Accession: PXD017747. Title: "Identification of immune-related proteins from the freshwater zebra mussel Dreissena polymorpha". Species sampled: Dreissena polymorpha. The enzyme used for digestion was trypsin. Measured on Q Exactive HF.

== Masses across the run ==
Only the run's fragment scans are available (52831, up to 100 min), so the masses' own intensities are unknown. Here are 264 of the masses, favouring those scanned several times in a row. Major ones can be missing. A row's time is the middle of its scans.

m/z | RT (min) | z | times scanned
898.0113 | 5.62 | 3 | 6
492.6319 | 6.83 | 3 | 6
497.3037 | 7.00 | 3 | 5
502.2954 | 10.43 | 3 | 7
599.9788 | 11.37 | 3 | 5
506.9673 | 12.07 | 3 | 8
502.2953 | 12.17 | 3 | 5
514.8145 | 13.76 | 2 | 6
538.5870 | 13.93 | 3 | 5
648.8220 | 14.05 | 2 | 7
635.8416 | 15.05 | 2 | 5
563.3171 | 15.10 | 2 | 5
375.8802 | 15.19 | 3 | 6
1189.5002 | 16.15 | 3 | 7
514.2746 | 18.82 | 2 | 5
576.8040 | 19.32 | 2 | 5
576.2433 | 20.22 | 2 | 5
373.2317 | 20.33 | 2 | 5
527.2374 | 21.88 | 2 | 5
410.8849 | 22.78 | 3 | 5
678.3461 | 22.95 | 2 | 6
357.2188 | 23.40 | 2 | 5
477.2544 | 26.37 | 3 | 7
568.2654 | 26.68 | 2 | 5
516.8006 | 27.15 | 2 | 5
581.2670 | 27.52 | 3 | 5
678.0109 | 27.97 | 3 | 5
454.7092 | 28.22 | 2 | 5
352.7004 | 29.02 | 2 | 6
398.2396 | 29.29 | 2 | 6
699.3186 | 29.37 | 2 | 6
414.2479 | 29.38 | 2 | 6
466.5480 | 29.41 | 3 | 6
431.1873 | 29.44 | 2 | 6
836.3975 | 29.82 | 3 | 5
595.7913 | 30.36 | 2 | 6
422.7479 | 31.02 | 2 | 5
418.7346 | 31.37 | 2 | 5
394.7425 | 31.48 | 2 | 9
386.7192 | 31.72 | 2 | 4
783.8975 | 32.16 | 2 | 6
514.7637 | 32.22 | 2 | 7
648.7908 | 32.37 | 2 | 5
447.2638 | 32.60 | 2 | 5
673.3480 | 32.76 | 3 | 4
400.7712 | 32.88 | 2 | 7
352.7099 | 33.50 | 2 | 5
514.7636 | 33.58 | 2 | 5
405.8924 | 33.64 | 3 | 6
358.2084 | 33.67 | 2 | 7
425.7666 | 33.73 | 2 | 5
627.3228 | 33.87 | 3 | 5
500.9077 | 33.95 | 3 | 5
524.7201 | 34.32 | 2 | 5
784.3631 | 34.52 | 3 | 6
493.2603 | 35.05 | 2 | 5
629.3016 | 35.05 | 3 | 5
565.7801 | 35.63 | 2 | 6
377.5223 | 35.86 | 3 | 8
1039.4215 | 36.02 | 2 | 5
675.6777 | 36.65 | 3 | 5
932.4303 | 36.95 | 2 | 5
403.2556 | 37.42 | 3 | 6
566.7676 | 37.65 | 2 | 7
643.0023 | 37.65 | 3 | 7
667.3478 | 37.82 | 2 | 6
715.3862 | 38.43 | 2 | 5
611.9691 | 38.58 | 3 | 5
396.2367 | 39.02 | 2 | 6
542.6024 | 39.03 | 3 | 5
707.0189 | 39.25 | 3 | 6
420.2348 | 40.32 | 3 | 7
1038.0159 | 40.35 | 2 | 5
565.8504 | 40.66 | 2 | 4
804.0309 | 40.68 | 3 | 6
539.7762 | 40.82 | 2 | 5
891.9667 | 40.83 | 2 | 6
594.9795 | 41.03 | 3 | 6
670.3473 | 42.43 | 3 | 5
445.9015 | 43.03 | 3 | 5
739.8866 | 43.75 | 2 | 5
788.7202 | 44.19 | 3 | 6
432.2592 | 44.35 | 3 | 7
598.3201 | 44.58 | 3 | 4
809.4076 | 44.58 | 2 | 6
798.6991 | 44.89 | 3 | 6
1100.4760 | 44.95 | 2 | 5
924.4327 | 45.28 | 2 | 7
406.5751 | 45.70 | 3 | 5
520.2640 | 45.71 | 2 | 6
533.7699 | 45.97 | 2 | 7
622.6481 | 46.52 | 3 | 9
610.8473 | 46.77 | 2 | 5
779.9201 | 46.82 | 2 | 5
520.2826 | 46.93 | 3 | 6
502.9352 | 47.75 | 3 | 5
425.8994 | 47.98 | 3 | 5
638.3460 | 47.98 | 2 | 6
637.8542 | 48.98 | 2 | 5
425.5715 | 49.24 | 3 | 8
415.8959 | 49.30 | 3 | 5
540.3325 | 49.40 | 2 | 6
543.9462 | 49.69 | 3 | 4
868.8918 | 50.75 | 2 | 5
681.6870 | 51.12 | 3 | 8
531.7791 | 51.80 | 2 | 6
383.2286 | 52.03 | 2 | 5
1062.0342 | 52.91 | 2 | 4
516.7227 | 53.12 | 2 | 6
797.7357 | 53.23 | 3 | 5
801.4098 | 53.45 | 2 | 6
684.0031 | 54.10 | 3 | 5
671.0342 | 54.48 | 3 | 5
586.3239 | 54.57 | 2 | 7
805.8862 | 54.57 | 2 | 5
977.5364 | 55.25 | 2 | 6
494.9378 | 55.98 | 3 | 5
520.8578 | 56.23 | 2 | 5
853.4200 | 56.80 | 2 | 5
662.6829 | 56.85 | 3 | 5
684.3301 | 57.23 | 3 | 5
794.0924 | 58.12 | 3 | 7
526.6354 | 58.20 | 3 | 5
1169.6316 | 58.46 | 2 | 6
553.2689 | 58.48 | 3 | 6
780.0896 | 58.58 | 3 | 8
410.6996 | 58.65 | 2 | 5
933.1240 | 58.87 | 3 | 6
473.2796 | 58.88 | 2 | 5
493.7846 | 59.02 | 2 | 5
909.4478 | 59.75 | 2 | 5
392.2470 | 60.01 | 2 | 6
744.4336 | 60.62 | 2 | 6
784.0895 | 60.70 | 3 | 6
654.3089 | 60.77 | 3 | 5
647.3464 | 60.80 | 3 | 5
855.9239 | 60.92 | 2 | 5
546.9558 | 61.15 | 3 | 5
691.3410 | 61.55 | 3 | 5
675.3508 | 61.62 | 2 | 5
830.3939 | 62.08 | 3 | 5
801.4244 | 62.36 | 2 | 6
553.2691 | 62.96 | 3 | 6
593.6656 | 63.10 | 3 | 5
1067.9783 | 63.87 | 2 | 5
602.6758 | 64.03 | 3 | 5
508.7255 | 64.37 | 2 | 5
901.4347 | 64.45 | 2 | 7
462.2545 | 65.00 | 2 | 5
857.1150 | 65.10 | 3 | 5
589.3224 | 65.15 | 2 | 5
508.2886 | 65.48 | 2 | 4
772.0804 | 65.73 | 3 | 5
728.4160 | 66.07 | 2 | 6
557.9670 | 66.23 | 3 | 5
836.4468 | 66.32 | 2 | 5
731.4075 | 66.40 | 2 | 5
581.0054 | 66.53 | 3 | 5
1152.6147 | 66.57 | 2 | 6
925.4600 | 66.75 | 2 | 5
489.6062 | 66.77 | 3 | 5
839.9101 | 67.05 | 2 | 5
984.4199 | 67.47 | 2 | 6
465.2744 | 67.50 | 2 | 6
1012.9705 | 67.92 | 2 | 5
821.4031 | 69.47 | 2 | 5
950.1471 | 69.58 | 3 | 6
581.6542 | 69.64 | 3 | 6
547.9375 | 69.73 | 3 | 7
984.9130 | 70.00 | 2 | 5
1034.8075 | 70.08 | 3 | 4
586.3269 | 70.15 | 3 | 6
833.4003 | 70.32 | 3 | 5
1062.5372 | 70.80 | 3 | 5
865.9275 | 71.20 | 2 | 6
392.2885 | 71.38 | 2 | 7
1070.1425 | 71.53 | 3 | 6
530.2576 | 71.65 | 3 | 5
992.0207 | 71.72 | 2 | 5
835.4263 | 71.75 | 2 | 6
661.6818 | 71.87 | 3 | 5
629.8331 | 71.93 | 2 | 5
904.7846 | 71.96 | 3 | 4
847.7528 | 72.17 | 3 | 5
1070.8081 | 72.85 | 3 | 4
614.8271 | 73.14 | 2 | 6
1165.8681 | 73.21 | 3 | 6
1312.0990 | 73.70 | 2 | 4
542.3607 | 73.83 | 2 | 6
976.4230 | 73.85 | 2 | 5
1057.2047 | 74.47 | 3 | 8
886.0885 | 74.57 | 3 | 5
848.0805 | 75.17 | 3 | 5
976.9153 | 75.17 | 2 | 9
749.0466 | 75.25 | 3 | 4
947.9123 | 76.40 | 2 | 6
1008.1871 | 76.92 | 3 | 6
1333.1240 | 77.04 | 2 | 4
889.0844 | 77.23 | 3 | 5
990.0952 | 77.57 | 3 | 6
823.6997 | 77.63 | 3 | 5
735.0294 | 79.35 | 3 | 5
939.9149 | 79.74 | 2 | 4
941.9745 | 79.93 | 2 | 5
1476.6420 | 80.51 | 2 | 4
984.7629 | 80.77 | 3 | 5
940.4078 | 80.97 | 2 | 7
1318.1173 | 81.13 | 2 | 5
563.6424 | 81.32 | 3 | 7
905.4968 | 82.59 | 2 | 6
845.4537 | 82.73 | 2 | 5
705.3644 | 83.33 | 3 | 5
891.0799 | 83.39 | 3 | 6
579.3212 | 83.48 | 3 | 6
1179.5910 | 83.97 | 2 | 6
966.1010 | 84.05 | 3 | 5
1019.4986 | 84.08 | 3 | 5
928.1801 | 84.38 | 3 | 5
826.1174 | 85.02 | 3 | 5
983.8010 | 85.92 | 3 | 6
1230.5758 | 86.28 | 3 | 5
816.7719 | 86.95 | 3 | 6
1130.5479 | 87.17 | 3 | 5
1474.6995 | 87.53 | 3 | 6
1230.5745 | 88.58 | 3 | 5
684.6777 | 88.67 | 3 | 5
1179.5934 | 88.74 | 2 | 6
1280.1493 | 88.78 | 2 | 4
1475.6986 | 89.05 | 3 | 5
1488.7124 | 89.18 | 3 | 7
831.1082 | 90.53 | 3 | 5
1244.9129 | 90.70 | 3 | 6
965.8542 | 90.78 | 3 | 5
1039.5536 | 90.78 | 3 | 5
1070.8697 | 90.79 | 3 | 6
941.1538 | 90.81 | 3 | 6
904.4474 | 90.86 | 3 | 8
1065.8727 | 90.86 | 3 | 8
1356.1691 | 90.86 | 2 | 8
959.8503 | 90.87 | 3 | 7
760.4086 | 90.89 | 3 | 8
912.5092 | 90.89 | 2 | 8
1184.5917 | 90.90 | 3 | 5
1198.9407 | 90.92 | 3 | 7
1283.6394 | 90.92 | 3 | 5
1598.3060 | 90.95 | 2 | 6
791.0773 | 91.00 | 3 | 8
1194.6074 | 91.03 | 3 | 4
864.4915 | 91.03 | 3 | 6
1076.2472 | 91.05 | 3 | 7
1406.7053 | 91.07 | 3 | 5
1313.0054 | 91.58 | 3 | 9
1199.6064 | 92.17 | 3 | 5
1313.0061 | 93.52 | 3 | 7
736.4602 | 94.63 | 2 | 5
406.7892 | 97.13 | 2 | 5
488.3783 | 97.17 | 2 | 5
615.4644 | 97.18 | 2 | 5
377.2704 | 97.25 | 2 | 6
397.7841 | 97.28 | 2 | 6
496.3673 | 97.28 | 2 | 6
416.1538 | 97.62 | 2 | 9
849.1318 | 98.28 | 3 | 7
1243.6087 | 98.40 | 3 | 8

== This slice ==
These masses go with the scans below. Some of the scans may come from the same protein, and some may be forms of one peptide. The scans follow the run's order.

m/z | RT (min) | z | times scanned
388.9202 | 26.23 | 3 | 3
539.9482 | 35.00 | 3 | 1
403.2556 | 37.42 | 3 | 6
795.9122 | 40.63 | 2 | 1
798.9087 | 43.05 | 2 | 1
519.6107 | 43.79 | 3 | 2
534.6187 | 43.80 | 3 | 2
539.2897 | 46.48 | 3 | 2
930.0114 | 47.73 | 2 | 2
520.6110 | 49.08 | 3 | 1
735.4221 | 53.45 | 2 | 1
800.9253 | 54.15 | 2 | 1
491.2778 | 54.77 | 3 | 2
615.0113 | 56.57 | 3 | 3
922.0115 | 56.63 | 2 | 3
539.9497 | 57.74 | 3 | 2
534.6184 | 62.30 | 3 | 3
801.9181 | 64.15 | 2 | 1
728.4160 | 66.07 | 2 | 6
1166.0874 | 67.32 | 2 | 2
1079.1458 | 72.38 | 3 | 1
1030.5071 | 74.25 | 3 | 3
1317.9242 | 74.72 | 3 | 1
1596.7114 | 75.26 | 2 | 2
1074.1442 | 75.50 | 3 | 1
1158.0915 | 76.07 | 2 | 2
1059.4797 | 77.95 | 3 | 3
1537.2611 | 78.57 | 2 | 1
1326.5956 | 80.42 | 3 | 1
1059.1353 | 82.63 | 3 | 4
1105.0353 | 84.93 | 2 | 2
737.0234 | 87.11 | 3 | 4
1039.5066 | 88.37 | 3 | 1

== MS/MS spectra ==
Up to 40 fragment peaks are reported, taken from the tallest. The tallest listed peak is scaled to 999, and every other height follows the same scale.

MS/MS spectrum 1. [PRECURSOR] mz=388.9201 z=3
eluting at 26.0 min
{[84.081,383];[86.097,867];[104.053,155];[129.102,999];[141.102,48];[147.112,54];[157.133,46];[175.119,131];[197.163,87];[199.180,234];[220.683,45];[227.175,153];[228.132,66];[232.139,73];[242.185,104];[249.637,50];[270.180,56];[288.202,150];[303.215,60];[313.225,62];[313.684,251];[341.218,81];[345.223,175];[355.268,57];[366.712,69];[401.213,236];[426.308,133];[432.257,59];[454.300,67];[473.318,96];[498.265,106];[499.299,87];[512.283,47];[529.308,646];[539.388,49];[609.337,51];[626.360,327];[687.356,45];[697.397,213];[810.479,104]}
Peak identities:
mz,ion
147.11,y1 +K
303.22,y2 +R
432.26,y3 +E
529.31,y4 +P
626.36,y5 +P
313.68,y5^2
697.40,y6 +A
810.48,y7 +I
242.19,b2 +IK
355.27,b3 +I
539.39,b5 +IA
129.10,y1-H2O
512.28,y4-NH3
609.34,y5-NH3
199.18,int. II-CO
227.18,int. II
426.31,int. KIIA
84.08,imm K-NH3
86.10,imm L/I
Sequences that fit:
  IKIIAPPERK (0.99)

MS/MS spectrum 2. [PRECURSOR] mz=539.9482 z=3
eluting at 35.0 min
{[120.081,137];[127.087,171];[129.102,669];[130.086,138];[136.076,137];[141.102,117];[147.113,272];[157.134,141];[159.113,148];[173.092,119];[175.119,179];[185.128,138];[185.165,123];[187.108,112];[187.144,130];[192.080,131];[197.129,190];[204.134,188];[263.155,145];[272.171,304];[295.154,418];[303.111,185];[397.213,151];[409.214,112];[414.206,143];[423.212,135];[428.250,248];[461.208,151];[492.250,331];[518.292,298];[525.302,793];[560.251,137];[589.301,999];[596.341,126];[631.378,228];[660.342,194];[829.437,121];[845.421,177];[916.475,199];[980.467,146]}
Peak identities:
mz,ion
147.11,y1 +K
492.25,y4 +PTM[Oxidation]
589.30,y5 +P
295.15,y5^2
660.34,y6 +A
303.11,b2 +[Carbamyl]-MQ
560.25,b4 +KE
845.42,b7 +ITA
423.21,b7^2
129.10,y1-H2O
130.09,y1-NH3
428.25,y4-CH4SO
525.30,y5-CH4SO
263.16,y5-CH4SO^2
596.34,y6-CH4SO
414.21,b7-H2O^2
Sequences that fit:
  [Carbamyl]-MQKEITALAPPTM[Oxidation]K (0.80)

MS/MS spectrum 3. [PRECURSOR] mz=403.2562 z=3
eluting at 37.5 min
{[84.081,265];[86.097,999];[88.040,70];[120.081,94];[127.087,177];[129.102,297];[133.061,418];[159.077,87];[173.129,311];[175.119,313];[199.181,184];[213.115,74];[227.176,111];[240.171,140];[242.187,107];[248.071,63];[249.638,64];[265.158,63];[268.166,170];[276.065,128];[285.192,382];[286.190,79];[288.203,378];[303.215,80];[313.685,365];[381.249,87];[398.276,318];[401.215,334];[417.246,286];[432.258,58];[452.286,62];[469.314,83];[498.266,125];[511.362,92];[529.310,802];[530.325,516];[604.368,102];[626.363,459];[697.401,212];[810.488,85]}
Compared with scan 1, this peptide measures about 43.01 Da heavier. The peaks in common include that scan's y2, y3, y4, y5, y5^2, y6 and y7. Shifted by that mass: that scan's b2 to 285.19, b3 to 398.28.
Peak identities:
mz,ion
303.22,y2 +RK
432.26,y3 +E
529.31,y4 +P
265.16,y4^2
626.36,y5 +P
313.69,y5^2
697.40,y6 +A
810.49,y7 +I
285.19,b2 +IK[Carbamyl]
398.28,b3 +I
511.36,b4 +I
129.10,y1-H2O
286.19,y2-NH3
268.17,b2-NH3
381.25,b3-NH3
199.18,int. II-CO
227.18,int. II
469.31,int. K[Carbamyl]IIA
84.08,imm K-NH3
86.10,imm L/I
Sequences that fit:
  IK[Carbamyl]IIAPPERK (0.75)
  [Carbamyl]-IKIIAPPERK (0.15)

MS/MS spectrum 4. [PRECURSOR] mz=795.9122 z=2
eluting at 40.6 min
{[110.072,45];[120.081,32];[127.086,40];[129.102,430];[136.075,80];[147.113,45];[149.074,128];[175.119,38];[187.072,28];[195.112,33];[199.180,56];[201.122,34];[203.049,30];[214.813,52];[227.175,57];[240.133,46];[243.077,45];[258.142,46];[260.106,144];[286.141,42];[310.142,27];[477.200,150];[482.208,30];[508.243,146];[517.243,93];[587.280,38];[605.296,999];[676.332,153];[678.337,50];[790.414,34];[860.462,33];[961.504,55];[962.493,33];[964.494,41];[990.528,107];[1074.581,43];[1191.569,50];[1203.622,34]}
Peak identities:
mz,ion
147.11,y1 +K
310.14,y2 +M[Dioxidation]
508.24,y4 +PT
605.30,y5 +P
676.33,y6 +A
961.50,y9 +TAL
1074.58,y10 +I
1203.62,y11 +E
260.11,b2 +MQ
517.24,b4 +KE
129.10,y1-H2O
587.28,y5-H2O
243.08,b2-NH3
195.11,int. PP
240.13,int. KE-H2O
258.14,int. KE
Sequences that fit:
  MQKEITALAPPTM[Dioxidation]K (0.90)

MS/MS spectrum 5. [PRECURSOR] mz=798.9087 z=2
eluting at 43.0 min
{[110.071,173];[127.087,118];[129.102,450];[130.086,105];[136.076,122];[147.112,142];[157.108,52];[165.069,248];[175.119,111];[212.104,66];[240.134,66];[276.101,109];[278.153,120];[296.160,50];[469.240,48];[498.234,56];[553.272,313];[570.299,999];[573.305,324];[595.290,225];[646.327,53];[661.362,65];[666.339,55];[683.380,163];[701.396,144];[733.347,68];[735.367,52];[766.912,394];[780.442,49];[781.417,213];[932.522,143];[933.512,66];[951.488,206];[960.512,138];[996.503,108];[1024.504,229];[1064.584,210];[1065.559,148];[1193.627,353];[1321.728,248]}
Peak identities: none
Sequences that fit: not identified

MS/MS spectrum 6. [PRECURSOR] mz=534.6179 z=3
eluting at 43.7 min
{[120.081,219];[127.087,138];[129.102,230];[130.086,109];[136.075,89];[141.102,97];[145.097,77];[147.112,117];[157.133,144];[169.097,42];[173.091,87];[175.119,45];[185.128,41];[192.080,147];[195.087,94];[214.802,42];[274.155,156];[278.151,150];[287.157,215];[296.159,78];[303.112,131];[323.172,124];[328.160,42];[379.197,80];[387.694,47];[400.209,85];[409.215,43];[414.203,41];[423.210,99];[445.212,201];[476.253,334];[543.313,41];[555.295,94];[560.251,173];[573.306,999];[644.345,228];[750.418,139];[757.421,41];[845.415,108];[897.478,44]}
Peak identities:
mz,ion
147.11,y1 +K
278.15,y2 +M
379.20,y3 +T
476.25,y4 +P
573.31,y5 +P
287.16,y5^2
644.35,y6 +A
757.42,y7 +L
303.11,b2 +[Carbamyl]-MQ
560.25,b4 +KE
387.69,b6^2 +IT
845.42,b7 +A
423.21,b7^2
129.10,y1-H2O
130.09,y1-NH3
555.30,y5-H2O
328.16,b5-H2O^2
414.20,b7-H2O^2
141.10,int. AP-CO
145.10,int. TA-CO
157.13,int. AL-CO
169.10,int. AP
173.09,int. TA
185.13,int. AL
296.16,int. PPT
Sequences that fit:
  [Carbamyl]-MQKEITALAPPTMK (0.75)
  MQK[Carbamyl]EITALAPPTMK (0.10)

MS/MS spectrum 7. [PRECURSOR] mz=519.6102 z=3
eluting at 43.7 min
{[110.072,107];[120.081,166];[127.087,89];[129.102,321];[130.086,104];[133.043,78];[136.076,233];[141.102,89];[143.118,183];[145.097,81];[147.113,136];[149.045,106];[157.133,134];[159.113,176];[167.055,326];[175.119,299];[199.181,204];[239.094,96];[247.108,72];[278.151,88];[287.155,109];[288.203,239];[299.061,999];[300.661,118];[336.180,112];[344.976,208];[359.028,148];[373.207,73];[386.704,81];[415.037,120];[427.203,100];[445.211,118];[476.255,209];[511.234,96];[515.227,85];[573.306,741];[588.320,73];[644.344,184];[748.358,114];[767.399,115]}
Peak identities:
mz,ion
147.11,y1 +K
278.15,y2 +M
476.26,y4 +PT
573.31,y5 +P
287.16,y5^2
644.34,y6 +A
515.23,b4
129.10,y1-H2O
130.09,y1-NH3
427.20,int. PPTM
Sequences that fit:
  M[Oxidation]QKE[Dehydrated]ITALAPPTMK (0.25)
  M[Oxidation]QKEIT[Dehydrated]ALAPPTMK (0.10)

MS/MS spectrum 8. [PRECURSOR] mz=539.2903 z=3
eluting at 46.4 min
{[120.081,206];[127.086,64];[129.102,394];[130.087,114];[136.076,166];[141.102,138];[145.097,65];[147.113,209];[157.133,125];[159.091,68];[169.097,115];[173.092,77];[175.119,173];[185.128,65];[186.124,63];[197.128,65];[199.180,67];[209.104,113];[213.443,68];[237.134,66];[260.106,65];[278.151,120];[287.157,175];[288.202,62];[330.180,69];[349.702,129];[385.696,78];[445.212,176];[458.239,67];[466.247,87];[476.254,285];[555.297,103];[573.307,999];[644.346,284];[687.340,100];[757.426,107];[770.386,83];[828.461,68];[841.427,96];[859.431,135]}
Peak identities:
mz,ion
147.11,y1 +K
278.15,y2 +M
476.25,y4 +PT
573.31,y5 +P
287.16,y5^2
644.35,y6 +A
757.43,y7 +L
828.46,y8 +A
260.11,b2 +MQ
687.34,b5 +K[Carbamidomethyl]EI
859.43,b7 +TA
129.10,y1-H2O
130.09,y1-NH3
458.24,y4-H2O
555.30,y5-H2O
770.39,b6-H2O
385.70,b6-H2O^2
841.43,b7-H2O
141.10,int. AP-CO
145.10,int. TA-CO
157.13,int. AL-CO
169.10,int. AP
173.09,int. TA
185.13,int. AL
Sequences that fit:
  MQK[Carbamidomethyl]EITALAPPTMK (0.60)
  MQKE[Carbamidomethyl]ITALAPPTMK (0.10)

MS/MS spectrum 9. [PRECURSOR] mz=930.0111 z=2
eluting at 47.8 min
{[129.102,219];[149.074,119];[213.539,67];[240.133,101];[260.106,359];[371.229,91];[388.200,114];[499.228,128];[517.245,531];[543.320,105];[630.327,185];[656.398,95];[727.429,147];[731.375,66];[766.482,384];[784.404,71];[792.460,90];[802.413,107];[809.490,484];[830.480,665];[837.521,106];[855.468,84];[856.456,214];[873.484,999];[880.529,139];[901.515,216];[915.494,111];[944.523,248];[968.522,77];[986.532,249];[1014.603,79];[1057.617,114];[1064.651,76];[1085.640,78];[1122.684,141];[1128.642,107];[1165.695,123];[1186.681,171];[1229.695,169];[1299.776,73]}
Against scan 4, this peptide measures about 268.20 Da heavier. Recurring here: that scan's b2 and b4. Moved by the same mass: that scan's y5 to 873.48 (y7 here), y6 to 944.52 (y8 here), y9 to 1229.70 (y11 here).
Peak identities:
mz,ion
873.48,y7
944.52,y8 +A
1057.62,y9 +L
1128.64,y10 +A
1229.70,y11 +T
260.11,b2 +MQ
388.20,b3 +K
517.25,b4 +E
630.33,b5 +I
731.38,b6 +T
802.41,b7 +A
915.49,b8 +L
986.53,b9 +A
129.10,y1-H2O
809.49,y7-CH4SO
855.47,y7-H2O
856.46,y7-NH3
880.53,y8-CH4SO
1064.65,y10-CH4SO
1165.70,y11-CH4SO
499.23,b4-H2O
784.40,b7-H2O
968.52,b9-H2O
371.23,int. KEI
Sequences that fit:
  MQKEITALAPPTM[Oxidation]K[Carbamyl]IK (0.85)

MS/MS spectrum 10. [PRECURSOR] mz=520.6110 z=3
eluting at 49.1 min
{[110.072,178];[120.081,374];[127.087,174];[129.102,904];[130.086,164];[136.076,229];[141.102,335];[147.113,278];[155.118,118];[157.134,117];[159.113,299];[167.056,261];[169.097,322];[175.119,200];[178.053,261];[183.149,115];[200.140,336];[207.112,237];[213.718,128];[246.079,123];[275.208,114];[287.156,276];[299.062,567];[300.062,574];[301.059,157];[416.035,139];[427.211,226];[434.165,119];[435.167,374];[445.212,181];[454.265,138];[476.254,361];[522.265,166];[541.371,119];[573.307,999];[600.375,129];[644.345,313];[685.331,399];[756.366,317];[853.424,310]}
Peak identities:
mz,ion
147.11,y1 +K
476.25,y4 +PTM
573.31,y5 +P
287.16,y5^2
644.35,y6 +A
129.10,y1-H2O
130.09,y1-NH3
Sequences that fit:
  MQ[Deamidated]KEITALAPPTMK (0.80)

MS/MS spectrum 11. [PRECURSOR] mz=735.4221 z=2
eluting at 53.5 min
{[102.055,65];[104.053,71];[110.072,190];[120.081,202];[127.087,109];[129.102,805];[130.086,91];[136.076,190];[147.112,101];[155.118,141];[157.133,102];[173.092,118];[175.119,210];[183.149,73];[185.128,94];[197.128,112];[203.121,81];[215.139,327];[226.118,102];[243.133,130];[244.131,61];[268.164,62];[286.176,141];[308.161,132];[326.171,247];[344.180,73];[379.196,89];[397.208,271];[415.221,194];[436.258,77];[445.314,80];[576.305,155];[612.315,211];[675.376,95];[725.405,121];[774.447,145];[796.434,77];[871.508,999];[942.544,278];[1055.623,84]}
Peak identities:
mz,ion
147.11,y1 +K
445.31,y3 +K[Carbamidomethyl]I
774.45,y6 +PTM
871.51,y7 +P
436.26,y7^2
942.54,y8 +A
1055.62,y9 +L
243.13,b2 +EI
344.18,b3 +T
415.22,b4 +A
129.10,y1-H2O
130.09,y1-NH3
326.17,b3-H2O
397.21,b4-H2O
102.06,a1
215.14,a2
157.13,int. AL-CO
173.09,int. TA
185.13,int. AL
268.16,int. ITA-H2O
286.18,int. ITA
612.32,int. PPTMK[Carbamidomethyl]
725.41,int. PPTMK[Carbamidomethyl]I
104.05,imm M
Sequences that fit:
  EITALAPPTMK[Carbamidomethyl]IK (0.70)

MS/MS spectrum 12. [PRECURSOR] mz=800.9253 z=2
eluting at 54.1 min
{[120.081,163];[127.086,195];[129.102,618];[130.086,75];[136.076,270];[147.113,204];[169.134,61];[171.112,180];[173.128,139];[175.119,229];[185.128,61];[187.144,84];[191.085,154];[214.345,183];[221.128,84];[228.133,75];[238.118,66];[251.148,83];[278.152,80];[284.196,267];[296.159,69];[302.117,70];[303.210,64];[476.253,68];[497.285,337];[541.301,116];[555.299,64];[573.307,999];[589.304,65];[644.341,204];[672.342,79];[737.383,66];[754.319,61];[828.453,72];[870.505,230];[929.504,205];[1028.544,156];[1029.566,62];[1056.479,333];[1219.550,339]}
Peak identities:
mz,ion
147.11,y1 +K
278.15,y2 +M
476.25,y4 +PT
573.31,y5 +P
644.34,y6 +A
828.45,y8 +AL
929.50,y9 +T
302.12,b2 +[Acetyl]-MQ
672.34,b5 +KEI
1028.54,b9
129.10,y1-H2O
130.09,y1-NH3
555.30,y5-H2O
296.16,int. PPT
Sequences that fit:
  [Acetyl]-MQKEITALAPPTMK (0.85)

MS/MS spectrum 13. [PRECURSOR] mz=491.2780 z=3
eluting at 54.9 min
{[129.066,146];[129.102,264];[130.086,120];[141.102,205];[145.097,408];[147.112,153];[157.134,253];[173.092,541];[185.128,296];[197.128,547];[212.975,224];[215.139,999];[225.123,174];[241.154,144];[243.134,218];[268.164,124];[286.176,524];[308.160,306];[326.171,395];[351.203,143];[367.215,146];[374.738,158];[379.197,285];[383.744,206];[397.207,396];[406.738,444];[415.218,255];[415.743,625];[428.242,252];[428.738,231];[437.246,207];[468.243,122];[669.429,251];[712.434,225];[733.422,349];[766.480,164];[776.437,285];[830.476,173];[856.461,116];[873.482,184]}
Peak identities: none
Sequences that fit: unassigned

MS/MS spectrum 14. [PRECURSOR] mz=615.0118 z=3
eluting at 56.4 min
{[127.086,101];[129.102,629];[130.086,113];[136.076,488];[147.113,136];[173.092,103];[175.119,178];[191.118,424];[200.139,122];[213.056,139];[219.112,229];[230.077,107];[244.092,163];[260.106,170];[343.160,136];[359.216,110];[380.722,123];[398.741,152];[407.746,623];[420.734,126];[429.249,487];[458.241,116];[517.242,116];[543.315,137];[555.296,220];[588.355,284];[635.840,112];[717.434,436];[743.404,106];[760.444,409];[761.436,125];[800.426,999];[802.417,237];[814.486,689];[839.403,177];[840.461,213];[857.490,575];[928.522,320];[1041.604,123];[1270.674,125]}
Peak identities:
mz,ion
147.11,y1 +K
760.44,y6
380.72,y6^2
857.49,y7 +P
429.25,y7^2
928.52,y8 +A
1041.60,y9 +L
260.11,b2 +MQ
517.24,b4 +KE
802.42,b7 +ITA
129.10,y1-H2O
130.09,y1-NH3
743.40,y6-NH3
840.46,y7-NH3
420.73,y7-NH3^2
Sequences that fit:
  MQKEITALAPPTMK[Carbamyl]IK (0.35)

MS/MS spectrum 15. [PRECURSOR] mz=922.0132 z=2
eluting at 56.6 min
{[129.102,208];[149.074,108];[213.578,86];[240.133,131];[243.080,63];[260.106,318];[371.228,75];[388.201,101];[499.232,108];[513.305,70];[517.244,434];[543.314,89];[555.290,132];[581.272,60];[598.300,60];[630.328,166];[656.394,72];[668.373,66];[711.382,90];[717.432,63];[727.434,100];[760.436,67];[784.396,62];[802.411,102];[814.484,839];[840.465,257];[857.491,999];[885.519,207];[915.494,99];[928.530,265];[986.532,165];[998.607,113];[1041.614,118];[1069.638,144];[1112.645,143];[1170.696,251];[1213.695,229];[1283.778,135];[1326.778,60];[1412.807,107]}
Compared with scan 9, this peptide measures about 16.00 Da lighter. The peaks in common include scan 9's b2, b3, b4, b5, b7, b8 and b9. Shifted by that mass: that scan's y7 to 857.49, y8 to 928.53, y9 to 1041.61, y10 to 1112.65, y11 to 1213.70.
Peak identities:
mz,ion
760.44,y6
857.49,y7 +P
928.53,y8 +A
1041.61,y9 +L
1112.65,y10 +A
1213.70,y11 +T
1326.78,y12 +I
260.11,b2 +MQ
388.20,b3 +K
517.24,b4 +E
630.33,b5 +I
802.41,b7 +TA
915.49,b8 +L
986.53,b9 +A
129.10,y1-H2O
840.47,y7-NH3
243.08,b2-NH3
499.23,b4-H2O
784.40,b7-H2O
371.23,int. KEI
598.30,int. PPTMK[Carbamyl]
711.38,int. PPTMK[Carbamyl]I
Sequences that fit:
  MQKEITALAPPTMK[Carbamyl]IK (0.85)

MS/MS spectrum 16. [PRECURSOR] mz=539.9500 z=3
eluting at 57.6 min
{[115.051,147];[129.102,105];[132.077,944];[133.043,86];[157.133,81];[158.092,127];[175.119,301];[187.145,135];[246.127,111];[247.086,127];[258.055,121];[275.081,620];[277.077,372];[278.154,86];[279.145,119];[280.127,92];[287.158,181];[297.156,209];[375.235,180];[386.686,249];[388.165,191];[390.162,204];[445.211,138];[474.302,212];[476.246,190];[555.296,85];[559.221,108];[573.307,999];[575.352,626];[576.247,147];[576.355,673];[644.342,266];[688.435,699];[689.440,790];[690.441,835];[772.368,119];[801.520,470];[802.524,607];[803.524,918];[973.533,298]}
Peak identities:
mz,ion
278.15,y2 +MK
573.31,y5 +PPT
287.16,y5^2
644.34,y6 +A
576.25,b4
129.10,y1-H2O
555.30,y5-H2O
559.22,b4-NH3
772.37,b6-H2O
386.69,b6-H2O^2
Sequences that fit:
  M[Oxidation]QK[Carbamyl]EITALAPPTMK (0.25)
  [Carbamyl]-M[Oxidation]QKEITALAPPTMK (0.15)

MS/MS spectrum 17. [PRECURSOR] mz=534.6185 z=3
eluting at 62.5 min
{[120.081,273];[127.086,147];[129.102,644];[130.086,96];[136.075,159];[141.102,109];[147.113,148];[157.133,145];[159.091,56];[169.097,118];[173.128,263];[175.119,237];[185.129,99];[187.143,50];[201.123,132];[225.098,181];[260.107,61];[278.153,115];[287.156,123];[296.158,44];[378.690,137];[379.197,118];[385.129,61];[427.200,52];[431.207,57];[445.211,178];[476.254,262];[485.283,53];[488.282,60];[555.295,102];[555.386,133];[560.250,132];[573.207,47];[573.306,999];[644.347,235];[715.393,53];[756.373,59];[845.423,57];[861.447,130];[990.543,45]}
Against scan 12, this peptide measures about 1.00 Da heavier. Recurring here: scan 12's y1, y2, y4, y5 and y6.
Peak identities:
mz,ion
147.11,y1 +K
278.15,y2 +M
379.20,y3 +T
476.25,y4 +P
573.31,y5 +P
287.16,y5^2
644.35,y6 +A
260.11,b2 +MQ
431.21,b3 +K[Carbamyl]
560.25,b4 +E
845.42,b7 +ITA
129.10,y1-H2O
130.09,y1-NH3
555.30,y5-H2O
756.37,b6-H2O
378.69,b6-H2O^2
141.10,int. AP-CO
157.13,int. AL-CO
169.10,int. AP
185.13,int. AL
296.16,int. PPT
427.20,int. PPTM
Sequences that fit:
  MQK[Carbamyl]EITALAPPTMK (0.85)

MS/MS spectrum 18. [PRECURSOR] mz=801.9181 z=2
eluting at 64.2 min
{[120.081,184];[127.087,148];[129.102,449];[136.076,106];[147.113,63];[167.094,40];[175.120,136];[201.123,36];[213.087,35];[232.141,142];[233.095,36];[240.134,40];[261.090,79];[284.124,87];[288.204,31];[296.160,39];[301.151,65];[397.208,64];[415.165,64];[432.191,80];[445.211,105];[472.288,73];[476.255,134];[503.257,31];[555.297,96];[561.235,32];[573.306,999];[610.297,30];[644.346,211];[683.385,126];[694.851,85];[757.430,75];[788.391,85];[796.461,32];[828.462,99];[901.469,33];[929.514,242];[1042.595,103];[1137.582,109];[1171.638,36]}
Against scan 17, this peptide measures about 0.99 Da heavier. Recurring here: that scan's y1, y4, y5 and y6. Moved by the same mass: that scan's b3 to 432.19, b4 to 561.24.
Peak identities:
mz,ion
147.11,y1 +K
476.26,y4 +PTM
573.31,y5 +P
644.35,y6 +A
757.43,y7 +L
828.46,y8 +A
929.51,y9 +T
1042.60,y10 +I
1171.64,y11 +E
432.19,b3 +M[Oxidation]QK[Formyl]
561.24,b4 +E
129.10,y1-H2O
555.30,y5-H2O
415.17,b3-NH3
233.10,int. TM
296.16,int. PPT
Sequences that fit:
  M[Oxidation]QK[Formyl]EITALAPPTMK (0.65)
  [Formyl]-M[Oxidation]QKEITALAPPTMK (0.25)

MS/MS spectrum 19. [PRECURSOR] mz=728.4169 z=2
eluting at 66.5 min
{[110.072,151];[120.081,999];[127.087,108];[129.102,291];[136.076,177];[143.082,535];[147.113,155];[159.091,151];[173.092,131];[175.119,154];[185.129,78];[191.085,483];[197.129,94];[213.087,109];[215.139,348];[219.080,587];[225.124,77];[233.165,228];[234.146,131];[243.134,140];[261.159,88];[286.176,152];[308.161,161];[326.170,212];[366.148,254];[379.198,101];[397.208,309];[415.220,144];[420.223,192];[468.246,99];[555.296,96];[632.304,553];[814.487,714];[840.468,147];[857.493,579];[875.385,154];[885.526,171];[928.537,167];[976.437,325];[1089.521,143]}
Peak identities:
mz,ion
147.11,y1 +K
857.49,y7
928.54,y8 +A
243.13,b2 +EI
415.22,b4 +TA
129.10,y1-H2O
840.47,y7-NH3
225.12,b2-H2O
326.17,b3-H2O
397.21,b4-H2O
215.14,a2
286.18,int. ITA
Sequences that fit:
  EITALAPPTMK[Carbamyl]IK (0.40)

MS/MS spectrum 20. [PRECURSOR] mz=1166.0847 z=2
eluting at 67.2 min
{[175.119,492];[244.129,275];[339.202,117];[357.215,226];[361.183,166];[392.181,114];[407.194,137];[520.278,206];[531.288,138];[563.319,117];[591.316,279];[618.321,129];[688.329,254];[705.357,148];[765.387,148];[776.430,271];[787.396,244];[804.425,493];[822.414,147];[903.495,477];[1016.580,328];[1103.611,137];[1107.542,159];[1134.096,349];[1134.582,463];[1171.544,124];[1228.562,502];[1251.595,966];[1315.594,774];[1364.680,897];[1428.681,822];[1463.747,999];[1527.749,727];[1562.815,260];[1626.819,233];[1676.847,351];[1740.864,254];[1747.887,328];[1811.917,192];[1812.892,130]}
Peak identities:
mz,ion
175.12,y1 +R
361.18,y3 +AD
531.29,y5 +GI
618.32,y6 +S
765.39,y7 +F
1171.54,y11
1228.56,y12 +G
1315.59,y13 +S
1428.68,y14 +L
1527.75,y15 +V
1626.82,y16 +V
1740.86,y17 +N
244.13,b2 +KD
357.22,b3 +L
520.28,b4 +Y
591.32,b5 +A
705.36,b6 +N
804.43,b7 +V
903.50,b8 +V
1016.58,b9 +L
1103.61,b10 +S
1107.54,y11-CH4SO
1251.60,y13-CH4SO
1364.68,y14-CH4SO
1463.75,y15-CH4SO
1562.82,y16-CH4SO
339.20,b3-H2O
688.33,b6-NH3
787.40,b7-NH3
563.32,a5
776.43,a7
1134.10,parent-CH4SO^2
392.18,int. DLY
Sequences that fit:
  KDLYANVVLSGGTTM[Oxidation]FSGIADR (0.99)

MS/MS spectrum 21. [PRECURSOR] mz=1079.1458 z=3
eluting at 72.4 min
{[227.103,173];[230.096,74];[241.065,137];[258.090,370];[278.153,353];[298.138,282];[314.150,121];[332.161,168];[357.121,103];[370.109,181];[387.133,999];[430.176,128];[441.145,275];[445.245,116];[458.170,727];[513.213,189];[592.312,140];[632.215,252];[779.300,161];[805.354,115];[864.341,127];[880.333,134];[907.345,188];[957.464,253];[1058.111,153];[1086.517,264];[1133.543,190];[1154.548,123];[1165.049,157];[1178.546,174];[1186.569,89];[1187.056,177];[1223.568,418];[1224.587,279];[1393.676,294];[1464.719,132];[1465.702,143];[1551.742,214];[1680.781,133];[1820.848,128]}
Peak identities: none
Sequences that fit: none found

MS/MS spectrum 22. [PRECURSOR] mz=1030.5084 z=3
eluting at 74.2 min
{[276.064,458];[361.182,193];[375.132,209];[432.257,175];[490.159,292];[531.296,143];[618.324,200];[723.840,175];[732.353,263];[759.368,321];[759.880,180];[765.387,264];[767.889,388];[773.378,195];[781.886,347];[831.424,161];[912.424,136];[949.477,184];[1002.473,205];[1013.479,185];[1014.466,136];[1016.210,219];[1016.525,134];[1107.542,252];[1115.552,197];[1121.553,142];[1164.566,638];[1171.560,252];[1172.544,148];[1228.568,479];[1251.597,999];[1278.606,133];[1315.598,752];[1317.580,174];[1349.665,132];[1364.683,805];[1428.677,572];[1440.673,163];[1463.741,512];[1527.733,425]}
Compared with scan 20, this peptide measures about 758.35 Da heavier. Shared peaks include that scan's y5, y6, y7, y11, y12, y13, y14 and y15. Moved by the same mass: that scan's b2 to 1002.47 (b8 here), b3 to 1115.55 (b9 here), b4 to 1278.61 (b10 here), b5 to 1349.67 (b11 here).
Peak identities:
mz,ion
361.18,y3 +ADR
531.30,y5 +GI
618.32,y6 +S
765.39,y7 +F
912.42,y8 +M[Oxidation]
1013.48,y9 +T
1171.56,y11 +GT
1228.57,y12 +G
1315.60,y13 +S
1428.68,y14 +L
1527.73,y15 +V
276.06,b2 +C[Carbamidomethyl]D
375.13,b3 +V
490.16,b4 +D
1002.47,b8
1115.55,b9 +L
1278.61,b10 +Y
1349.67,b11 +A
732.35,b12^2 +N
781.89,b13^2 +V
831.42,b14^2 +V
949.48,y9-CH4SO
1107.54,y11-CH4SO
1164.57,y12-CH4SO
1251.60,y13-CH4SO
1364.68,y14-CH4SO
1463.74,y15-CH4SO
723.84,b12-NH3^2
773.38,b13-NH3^2
Sequences that fit:
  C[Carbamidomethyl]DVDIRKDLYANVVLSGGTTM[Oxidation]FSGIADR (0.99)

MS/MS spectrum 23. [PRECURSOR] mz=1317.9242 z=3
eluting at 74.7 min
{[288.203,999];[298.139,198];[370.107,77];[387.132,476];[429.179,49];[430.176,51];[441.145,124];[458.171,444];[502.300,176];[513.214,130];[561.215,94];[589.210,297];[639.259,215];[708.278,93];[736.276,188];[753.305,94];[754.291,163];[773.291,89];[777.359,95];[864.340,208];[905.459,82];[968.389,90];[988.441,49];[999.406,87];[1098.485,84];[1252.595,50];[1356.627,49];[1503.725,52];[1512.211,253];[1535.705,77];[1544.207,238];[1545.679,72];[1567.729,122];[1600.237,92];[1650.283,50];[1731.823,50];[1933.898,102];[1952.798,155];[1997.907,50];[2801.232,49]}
Peak identities:
mz,ion
288.20,y2 +IR
502.30,y4 +VD
777.36,y6 +C[Carbamidomethyl]D
905.46,y7 +K
1252.60,y10 +SIM[Oxidation]
1731.82,y14
1997.91,y16 +HE
1544.21,y27^2
387.13,b3 +C[Carbamidomethyl]PE
458.17,b4 +A
589.21,b5 +M
736.28,b6 +F
864.34,b7 +Q
1933.90,y16-CH4SO
1512.21,y27-CH4SO^2
1535.71,y27-NH3^2
430.18,a4
561.22,a5
298.14,int. PEA
429.18,int. PEAM
Sequences that fit:
  C[Carbamidomethyl]PEAMFQPSFLGMESAGIHETTYNSIM[Oxidation]KC[Carbamidomethyl]DVDIR selected as M+1 (0.90)

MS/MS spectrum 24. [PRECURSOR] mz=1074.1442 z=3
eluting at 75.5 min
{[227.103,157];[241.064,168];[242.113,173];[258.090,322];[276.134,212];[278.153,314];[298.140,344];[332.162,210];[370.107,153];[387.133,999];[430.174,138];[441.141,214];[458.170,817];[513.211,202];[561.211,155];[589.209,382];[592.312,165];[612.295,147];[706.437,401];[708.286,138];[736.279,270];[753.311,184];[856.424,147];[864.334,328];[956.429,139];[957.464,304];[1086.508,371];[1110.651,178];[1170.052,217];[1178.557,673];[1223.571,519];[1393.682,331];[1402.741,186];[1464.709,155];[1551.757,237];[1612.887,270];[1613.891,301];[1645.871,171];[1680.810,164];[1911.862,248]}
Peak identities:
mz,ion
278.15,y2 +MK
592.31,y5 +NSI
856.42,y7 +TY
957.46,y8 +T
1086.51,y9 +E
1223.57,y10 +H
612.30,y10^2
1393.68,y12 +GI
1464.71,y13 +A
1551.76,y14 +S
258.09,b2 +C[Carbamidomethyl]P
387.13,b3 +E
458.17,b4 +A
589.21,b5 +M
736.28,b6 +F
864.33,b7 +Q
430.17,a4
561.21,a5
708.29,a6
227.10,int. PE
276.13,int. FQ
298.14,int. PEA
332.16,int. PSF
Sequences that fit:
  C[Carbamidomethyl]PEAMFQPSFLGME[Carboxy]SAGIHETTYNSIMK (0.75)

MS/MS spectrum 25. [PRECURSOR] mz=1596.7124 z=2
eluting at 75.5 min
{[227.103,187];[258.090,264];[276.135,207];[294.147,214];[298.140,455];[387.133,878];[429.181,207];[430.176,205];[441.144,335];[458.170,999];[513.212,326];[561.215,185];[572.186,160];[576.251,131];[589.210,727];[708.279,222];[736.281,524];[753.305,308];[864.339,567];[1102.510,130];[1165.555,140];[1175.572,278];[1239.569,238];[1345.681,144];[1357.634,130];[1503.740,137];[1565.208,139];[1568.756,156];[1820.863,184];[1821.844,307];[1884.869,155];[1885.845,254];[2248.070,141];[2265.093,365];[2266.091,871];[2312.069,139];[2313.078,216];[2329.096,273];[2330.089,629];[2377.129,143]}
Peak identities:
mz,ion
294.15,y2 +M[Oxidation]K
1102.51,y9
1239.57,y10 +H
1884.87,y17
2329.10,y21
258.09,b2 +C[Carbamidomethyl]P
387.13,b3 +E
458.17,b4 +A
589.21,b5 +M
736.28,b6 +F
864.34,b7 +Q
1175.57,y10-CH4SO
1345.68,y12-CH4SO
1503.74,y14-CH4SO
2265.09,y21-CH4SO
2312.07,y21-NH3
430.18,a4
561.22,a5
227.10,int. PE
276.14,int. FQ
298.14,int. PEA
429.18,int. PEAM
576.25,int. PEAMF
2266.09,y21-CH4SO+i
2313.08,y21-NH3+i
2330.09,y21+i
Sequences that fit:
  C[Carbamidomethyl]PEAMFQPSFLGMESAGIHETTYNSIM[Oxidation]K (0.90)

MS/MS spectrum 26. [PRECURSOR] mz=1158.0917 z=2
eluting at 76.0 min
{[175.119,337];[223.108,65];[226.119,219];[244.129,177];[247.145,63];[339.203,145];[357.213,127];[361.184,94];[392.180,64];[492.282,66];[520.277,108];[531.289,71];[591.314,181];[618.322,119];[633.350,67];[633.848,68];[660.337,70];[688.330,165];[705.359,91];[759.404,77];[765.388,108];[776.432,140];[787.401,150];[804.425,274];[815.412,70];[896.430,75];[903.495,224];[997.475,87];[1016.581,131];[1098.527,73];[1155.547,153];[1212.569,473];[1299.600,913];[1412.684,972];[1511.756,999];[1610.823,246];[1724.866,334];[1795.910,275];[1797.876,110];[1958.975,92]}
Compared with scan 20, the neutral mass is about 15.99 Da lighter. Shared peaks include scan 20's b7, b8, b9, y1, y3, y5, y6 and y7. Shifted by that mass: scan 20's y11 to 1155.55, y12 to 1212.57, y13 to 1299.60, y14 to 1412.68, y15 to 1511.76.
Peak identities:
mz,ion
175.12,y1 +R
361.18,y3 +AD
531.29,y5 +GI
618.32,y6 +S
765.39,y7 +F
896.43,y8 +M
997.48,y9 +T
1098.53,y10 +T
1155.55,y11 +G
1212.57,y12 +G
1299.60,y13 +S
1412.68,y14 +L
1511.76,y15 +V
1610.82,y16 +V
1724.87,y17 +N
1795.91,y18 +A
1958.98,y19 +Y
244.13,b2 +KD
357.21,b3 +L
520.28,b4 +Y
591.31,b5 +A
705.36,b6 +N
804.43,b7 +V
903.50,b8 +V
1016.58,b9 +L
226.12,b2-H2O
339.20,b3-H2O
688.33,b6-NH3
787.40,b7-NH3
492.28,a4
776.43,a7
392.18,int. DLY
Sequences that fit:
  KDLYANVVLSGGTTMFSGIADR (0.99)

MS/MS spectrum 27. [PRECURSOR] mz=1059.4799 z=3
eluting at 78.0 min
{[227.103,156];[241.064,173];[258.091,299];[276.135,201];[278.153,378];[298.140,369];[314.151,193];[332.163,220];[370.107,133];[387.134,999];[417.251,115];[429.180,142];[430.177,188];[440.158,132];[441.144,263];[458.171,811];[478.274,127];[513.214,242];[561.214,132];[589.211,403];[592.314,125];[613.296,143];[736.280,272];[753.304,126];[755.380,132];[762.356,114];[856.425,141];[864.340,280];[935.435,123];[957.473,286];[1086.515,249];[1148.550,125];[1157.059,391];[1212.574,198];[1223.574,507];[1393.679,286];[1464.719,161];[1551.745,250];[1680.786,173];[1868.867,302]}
Compared with scan 25, this peptide measures about 15.99 Da lighter. Recurring here: that scan's b2, b3, b4, b5, b6 and b7. Shifted by that mass: scan 25's y2 to 278.15, y9 to 1086.52, y10 to 1223.57, y17 to 1868.87.
Peak identities:
mz,ion
278.15,y2 +MK
478.27,y4 +SI
592.31,y5 +N
755.38,y6 +Y
856.43,y7 +T
957.47,y8 +T
1086.52,y9 +E
1223.57,y10 +H
1393.68,y12 +GI
1464.72,y13 +A
1551.75,y14 +S
1680.79,y15 +E
1868.87,y17 +GM
1157.06,y21^2
258.09,b2 +C[Carbamidomethyl]P
387.13,b3 +E
458.17,b4 +A
589.21,b5 +M
736.28,b6 +F
864.34,b7 +Q
1212.57,y22-NH3^2
440.16,b4-H2O
430.18,a4
561.21,a5
227.10,int. PE
276.14,int. FQ
298.14,int. PEA
314.15,int. PSF-H2O
332.16,int. PSF
429.18,int. PEAM
Sequences that fit:
  C[Carbamidomethyl]PEAMFQPSFLGMESAGIHETTYNSIMK (0.99)

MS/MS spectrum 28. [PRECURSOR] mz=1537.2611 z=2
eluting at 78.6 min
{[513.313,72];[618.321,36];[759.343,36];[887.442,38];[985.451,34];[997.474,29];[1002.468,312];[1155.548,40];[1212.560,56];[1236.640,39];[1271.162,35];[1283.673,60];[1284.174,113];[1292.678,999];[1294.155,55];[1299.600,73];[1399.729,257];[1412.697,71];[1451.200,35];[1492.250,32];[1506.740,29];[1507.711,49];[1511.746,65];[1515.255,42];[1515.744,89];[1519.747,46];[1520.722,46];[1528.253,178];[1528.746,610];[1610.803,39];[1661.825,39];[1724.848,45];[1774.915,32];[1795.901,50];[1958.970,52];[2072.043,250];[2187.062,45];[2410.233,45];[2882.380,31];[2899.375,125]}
Relative to scan 22, this peptide measures about 16.00 Da lighter. Recurring here: scan 22's b8 and y6. Moved by the same mass: scan 22's y9 to 997.47, y11 to 1155.55, y12 to 1212.56, y13 to 1299.60, y14 to 1412.70.
Peak identities:
mz,ion
618.32,y6
997.47,y9 +TMF
1155.55,y11 +GT
1212.56,y12 +G
1299.60,y13 +S
1412.70,y14 +L
1511.75,y15 +V
1610.80,y16 +V
1724.85,y17 +N
1795.90,y18 +A
1958.97,y19 +Y
2072.04,y20 +L
2187.06,y21 +D
1292.68,y24^2 +IRK
1399.73,y26^2 +VD
759.34,b6
887.44,b7 +K
1002.47,b8 +D
1661.83,b14
1774.92,b15 +L
2899.38,b27
1283.67,y24-H2O^2
1284.17,y24-NH3^2
985.45,b8-NH3
2882.38,b27-NH3
1528.25,parent-H2O^2
1528.75,parent-NH3^2
513.31,int. DIRK
Sequences that fit:
  C[Carbamidomethyl]DVDIRKDLYANVVLSGGTTMFSGIADR (0.99)

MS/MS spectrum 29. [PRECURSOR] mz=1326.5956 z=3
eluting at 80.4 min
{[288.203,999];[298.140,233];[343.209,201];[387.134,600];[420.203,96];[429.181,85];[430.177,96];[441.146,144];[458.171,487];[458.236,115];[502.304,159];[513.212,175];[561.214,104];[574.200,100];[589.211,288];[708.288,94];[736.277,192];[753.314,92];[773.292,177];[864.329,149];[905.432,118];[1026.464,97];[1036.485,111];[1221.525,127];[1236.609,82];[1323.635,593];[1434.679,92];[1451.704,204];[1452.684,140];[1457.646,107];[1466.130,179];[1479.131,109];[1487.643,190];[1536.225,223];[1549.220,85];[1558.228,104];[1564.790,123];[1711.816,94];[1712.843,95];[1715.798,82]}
Peak identities: none
Sequences that fit: no peptide assigned

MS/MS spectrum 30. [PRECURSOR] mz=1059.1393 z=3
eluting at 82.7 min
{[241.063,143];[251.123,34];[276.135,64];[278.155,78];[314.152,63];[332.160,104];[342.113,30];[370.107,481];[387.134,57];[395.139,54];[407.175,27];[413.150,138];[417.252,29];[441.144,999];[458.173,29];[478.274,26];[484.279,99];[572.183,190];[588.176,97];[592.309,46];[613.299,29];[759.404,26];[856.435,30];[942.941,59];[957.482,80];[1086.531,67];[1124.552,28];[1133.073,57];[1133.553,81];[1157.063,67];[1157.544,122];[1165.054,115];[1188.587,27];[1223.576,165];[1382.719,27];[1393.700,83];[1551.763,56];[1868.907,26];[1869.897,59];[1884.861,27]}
Relative to scan 27, this peptide measures about 1.02 Da lighter. Recurring here: that scan's y4, y5, y7, y8, y9, y10, y12 and y14.
Peak identities:
mz,ion
278.16,y2 +MK
478.27,y4 +SI
592.31,y5 +N
856.44,y7 +TY
957.48,y8 +T
1086.53,y9 +E
1223.58,y10 +H
1393.70,y12 +GI
1551.76,y14 +SA
1884.86,y17 +GM[Oxidation]E
942.94,y17^2
1165.05,y21^2
241.06,b2 +C[Pyro-carbamidomethyl]P
370.11,b3 +E
441.14,b4 +A
572.18,b5 +M
342.11,a3
413.15,a4
276.14,int. FQ
407.18,int. MFQ
Sequences that fit:
  C[Pyro-carbamidomethyl]PEAMFQPSFLGM[Oxidation]ESAGIHETTYNSIMK (0.75)

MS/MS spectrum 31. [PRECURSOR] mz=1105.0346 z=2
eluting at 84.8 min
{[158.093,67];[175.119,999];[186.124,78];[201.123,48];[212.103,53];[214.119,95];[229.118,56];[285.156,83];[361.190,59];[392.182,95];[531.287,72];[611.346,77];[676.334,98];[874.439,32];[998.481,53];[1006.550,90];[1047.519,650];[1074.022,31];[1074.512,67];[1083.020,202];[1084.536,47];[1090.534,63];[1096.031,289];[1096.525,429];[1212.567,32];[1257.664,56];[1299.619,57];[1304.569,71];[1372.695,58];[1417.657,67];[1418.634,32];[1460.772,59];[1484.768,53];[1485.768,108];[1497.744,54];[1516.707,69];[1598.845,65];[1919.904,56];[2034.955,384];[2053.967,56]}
Peak identities: none
Sequences that fit: no peptide assigned

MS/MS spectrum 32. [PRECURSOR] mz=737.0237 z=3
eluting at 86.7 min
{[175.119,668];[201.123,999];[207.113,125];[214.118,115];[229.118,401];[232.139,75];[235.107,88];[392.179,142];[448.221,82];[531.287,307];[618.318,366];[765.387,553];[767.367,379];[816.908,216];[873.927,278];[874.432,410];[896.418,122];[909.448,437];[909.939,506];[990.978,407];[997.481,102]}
Peak identities: none
Sequences that fit: unidentified

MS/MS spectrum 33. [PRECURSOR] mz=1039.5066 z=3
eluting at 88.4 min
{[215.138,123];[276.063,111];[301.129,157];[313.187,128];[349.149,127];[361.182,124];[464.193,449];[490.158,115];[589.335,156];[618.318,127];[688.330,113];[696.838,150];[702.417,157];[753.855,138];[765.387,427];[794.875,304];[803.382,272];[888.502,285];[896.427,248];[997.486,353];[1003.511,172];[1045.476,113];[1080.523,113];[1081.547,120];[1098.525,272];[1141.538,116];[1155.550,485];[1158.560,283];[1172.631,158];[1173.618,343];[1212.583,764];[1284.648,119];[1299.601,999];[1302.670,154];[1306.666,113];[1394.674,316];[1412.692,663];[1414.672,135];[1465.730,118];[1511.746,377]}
Compared with scan 28, the neutral mass is about 42.99 Da heavier. Recurring here: scan 28's y6, y9, y11, y12, y13, y14 and y15. Moved by the same mass: that scan's b8 to 1045.48.
Peak identities:
mz,ion
361.18,y3 +ADR
618.32,y6 +SGI
765.39,y7 +F
896.43,y8 +M
997.49,y9 +T
1098.53,y10 +T
1155.55,y11 +G
1212.58,y12 +G
1299.60,y13 +S
1412.69,y14 +L
1511.75,y15 +V
276.06,b2 +C[Carbamidomethyl]D
490.16,b4 +VD
1045.48,b8
1158.56,b9 +L
696.84,b11^2 +YA
753.86,b12^2 +N
803.38,b13^2 +V
1080.52,y10-H2O
1394.67,y14-H2O
1141.54,b9-NH3
688.33,b11-NH3^2
794.88,b13-NH3^2
313.19,int. NVV
349.15,int. YAN
Sequences that fit:
  C[Carbamidomethyl]DVDIRK[Carbamyl]DLYANVVLSGGTTMFSGIADR (0.90)

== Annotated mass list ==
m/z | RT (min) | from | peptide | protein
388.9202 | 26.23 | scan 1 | IKIIAPPERK | Actin (A0A9D4QYS5)
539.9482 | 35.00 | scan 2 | [Carbamyl]-MQKEITALAPPTM[Oxidation]K (uncertain) | Actin (A0A9D4QYS5), if the peptide is right
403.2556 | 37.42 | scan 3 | IK[Carbamyl]IIAPPERK (site uncertain) | Actin (A0A9D4QYS5)
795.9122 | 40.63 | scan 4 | MQKEITALAPPTM[Dioxidation]K | Actin (A0A9D4QYS5)
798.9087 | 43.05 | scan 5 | unassigned | -
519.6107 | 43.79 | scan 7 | M[Oxidation]QKE[Dehydrated]ITALAPPTMK (only a guess) | Actin (A0A9D4QYS5), if the peptide is right
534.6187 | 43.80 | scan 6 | [Carbamyl]-MQKEITALAPPTMK (site uncertain) | Actin (A0A9D4QYS5)
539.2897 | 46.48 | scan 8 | MQK[Carbamidomethyl]EITALAPPTMK (uncertain) | Actin (A0A9D4QYS5), if the peptide is right
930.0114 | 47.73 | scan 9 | MQKEITALAPPTM[Oxidation]K[Carbamyl]IK | Actin (A0A9D4QYS5)
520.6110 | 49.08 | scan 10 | MQ[Deamidated]KEITALAPPTMK (uncertain) | Actin (A0A9D4QYS5), if the peptide is right
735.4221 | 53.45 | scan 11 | EITALAPPTMK[Carbamidomethyl]IK (uncertain) | Actin (A0A9D4QYS5), if the peptide is right
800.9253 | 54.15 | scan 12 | [Acetyl]-MQKEITALAPPTMK | Actin (A0A9D4QYS5)
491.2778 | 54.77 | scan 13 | unassigned | -
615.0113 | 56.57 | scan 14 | MQKEITALAPPTMK[Carbamyl]IK (only a guess) | Actin (A0A9D4QYS5), if the peptide is right
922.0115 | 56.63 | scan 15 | MQKEITALAPPTMK[Carbamyl]IK | Actin (A0A9D4QYS5)
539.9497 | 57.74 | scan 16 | M[Oxidation]QK[Carbamyl]EITALAPPTMK (only a guess) | Actin (A0A9D4QYS5), if the peptide is right
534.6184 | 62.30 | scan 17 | MQK[Carbamyl]EITALAPPTMK | Actin (A0A9D4QYS5)
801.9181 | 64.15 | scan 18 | M[Oxidation]QK[Formyl]EITALAPPTMK (site uncertain) | Actin (A0A9D4QYS5)
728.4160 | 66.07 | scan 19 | EITALAPPTMK[Carbamyl]IK (only a guess) | Actin (A0A9D4QYS5), if the peptide is right
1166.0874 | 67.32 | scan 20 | KDLYANVVLSGGTTM[Oxidation]FSGIADR | Actin (A0A9D4QYS5)
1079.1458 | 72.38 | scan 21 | unassigned | -
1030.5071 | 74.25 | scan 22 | C[Carbamidomethyl]DVDIRKDLYANVVLSGGTTM[Oxidation]FSGIADR | Actin (A0A9D4QYS5)
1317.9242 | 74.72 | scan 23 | C[Carbamidomethyl]PEAMFQPSFLGMESAGIHETTYNSIM[Oxidation]KC[Carbamidomethyl]DVDIR selected as M+1 | Actin (A0A9D4QYS5)
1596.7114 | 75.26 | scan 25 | C[Carbamidomethyl]PEAMFQPSFLGMESAGIHETTYNSIM[Oxidation]K | Actin (A0A9D4QYS5)
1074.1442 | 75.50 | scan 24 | C[Carbamidomethyl]PEAMFQPSFLGME[Carboxy]SAGIHETTYNSIMK (uncertain) | Actin (A0A9D4QYS5), if the peptide is right
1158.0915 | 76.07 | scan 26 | KDLYANVVLSGGTTMFSGIADR | Actin (A0A9D4QYS5)
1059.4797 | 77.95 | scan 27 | C[Carbamidomethyl]PEAMFQPSFLGMESAGIHETTYNSIMK | Actin (A0A9D4QYS5)
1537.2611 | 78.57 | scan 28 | C[Carbamidomethyl]DVDIRKDLYANVVLSGGTTMFSGIADR | Actin (A0A9D4QYS5)
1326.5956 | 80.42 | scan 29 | unassigned | -
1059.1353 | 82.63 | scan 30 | C[Pyro-carbamidomethyl]PEAMFQPSFLGM[Oxidation]ESAGIHETTYNSIMK (uncertain) | Actin (A0A9D4QYS5), if the peptide is right
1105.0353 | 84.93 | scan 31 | unassigned | -
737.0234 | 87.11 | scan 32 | unassigned | -
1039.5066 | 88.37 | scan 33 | C[Carbamidomethyl]DVDIRK[Carbamyl]DLYANVVLSGGTTMFSGIADR | Actin (A0A9D4QYS5)

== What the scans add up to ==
- Scans 1, 3, 4, 6, 9, 12, 15, 17, 18, 20, 22, 23, 25, 26, 27, 28 and 33: 7 peptides of Actin (DPMN_090958, A0A9D4QYS5). These scans cover residues 258-337 of its 376 residues. Scans 2, 7, 8, 10, 11, 14, 16, 19, 24 and 30 may belong here too.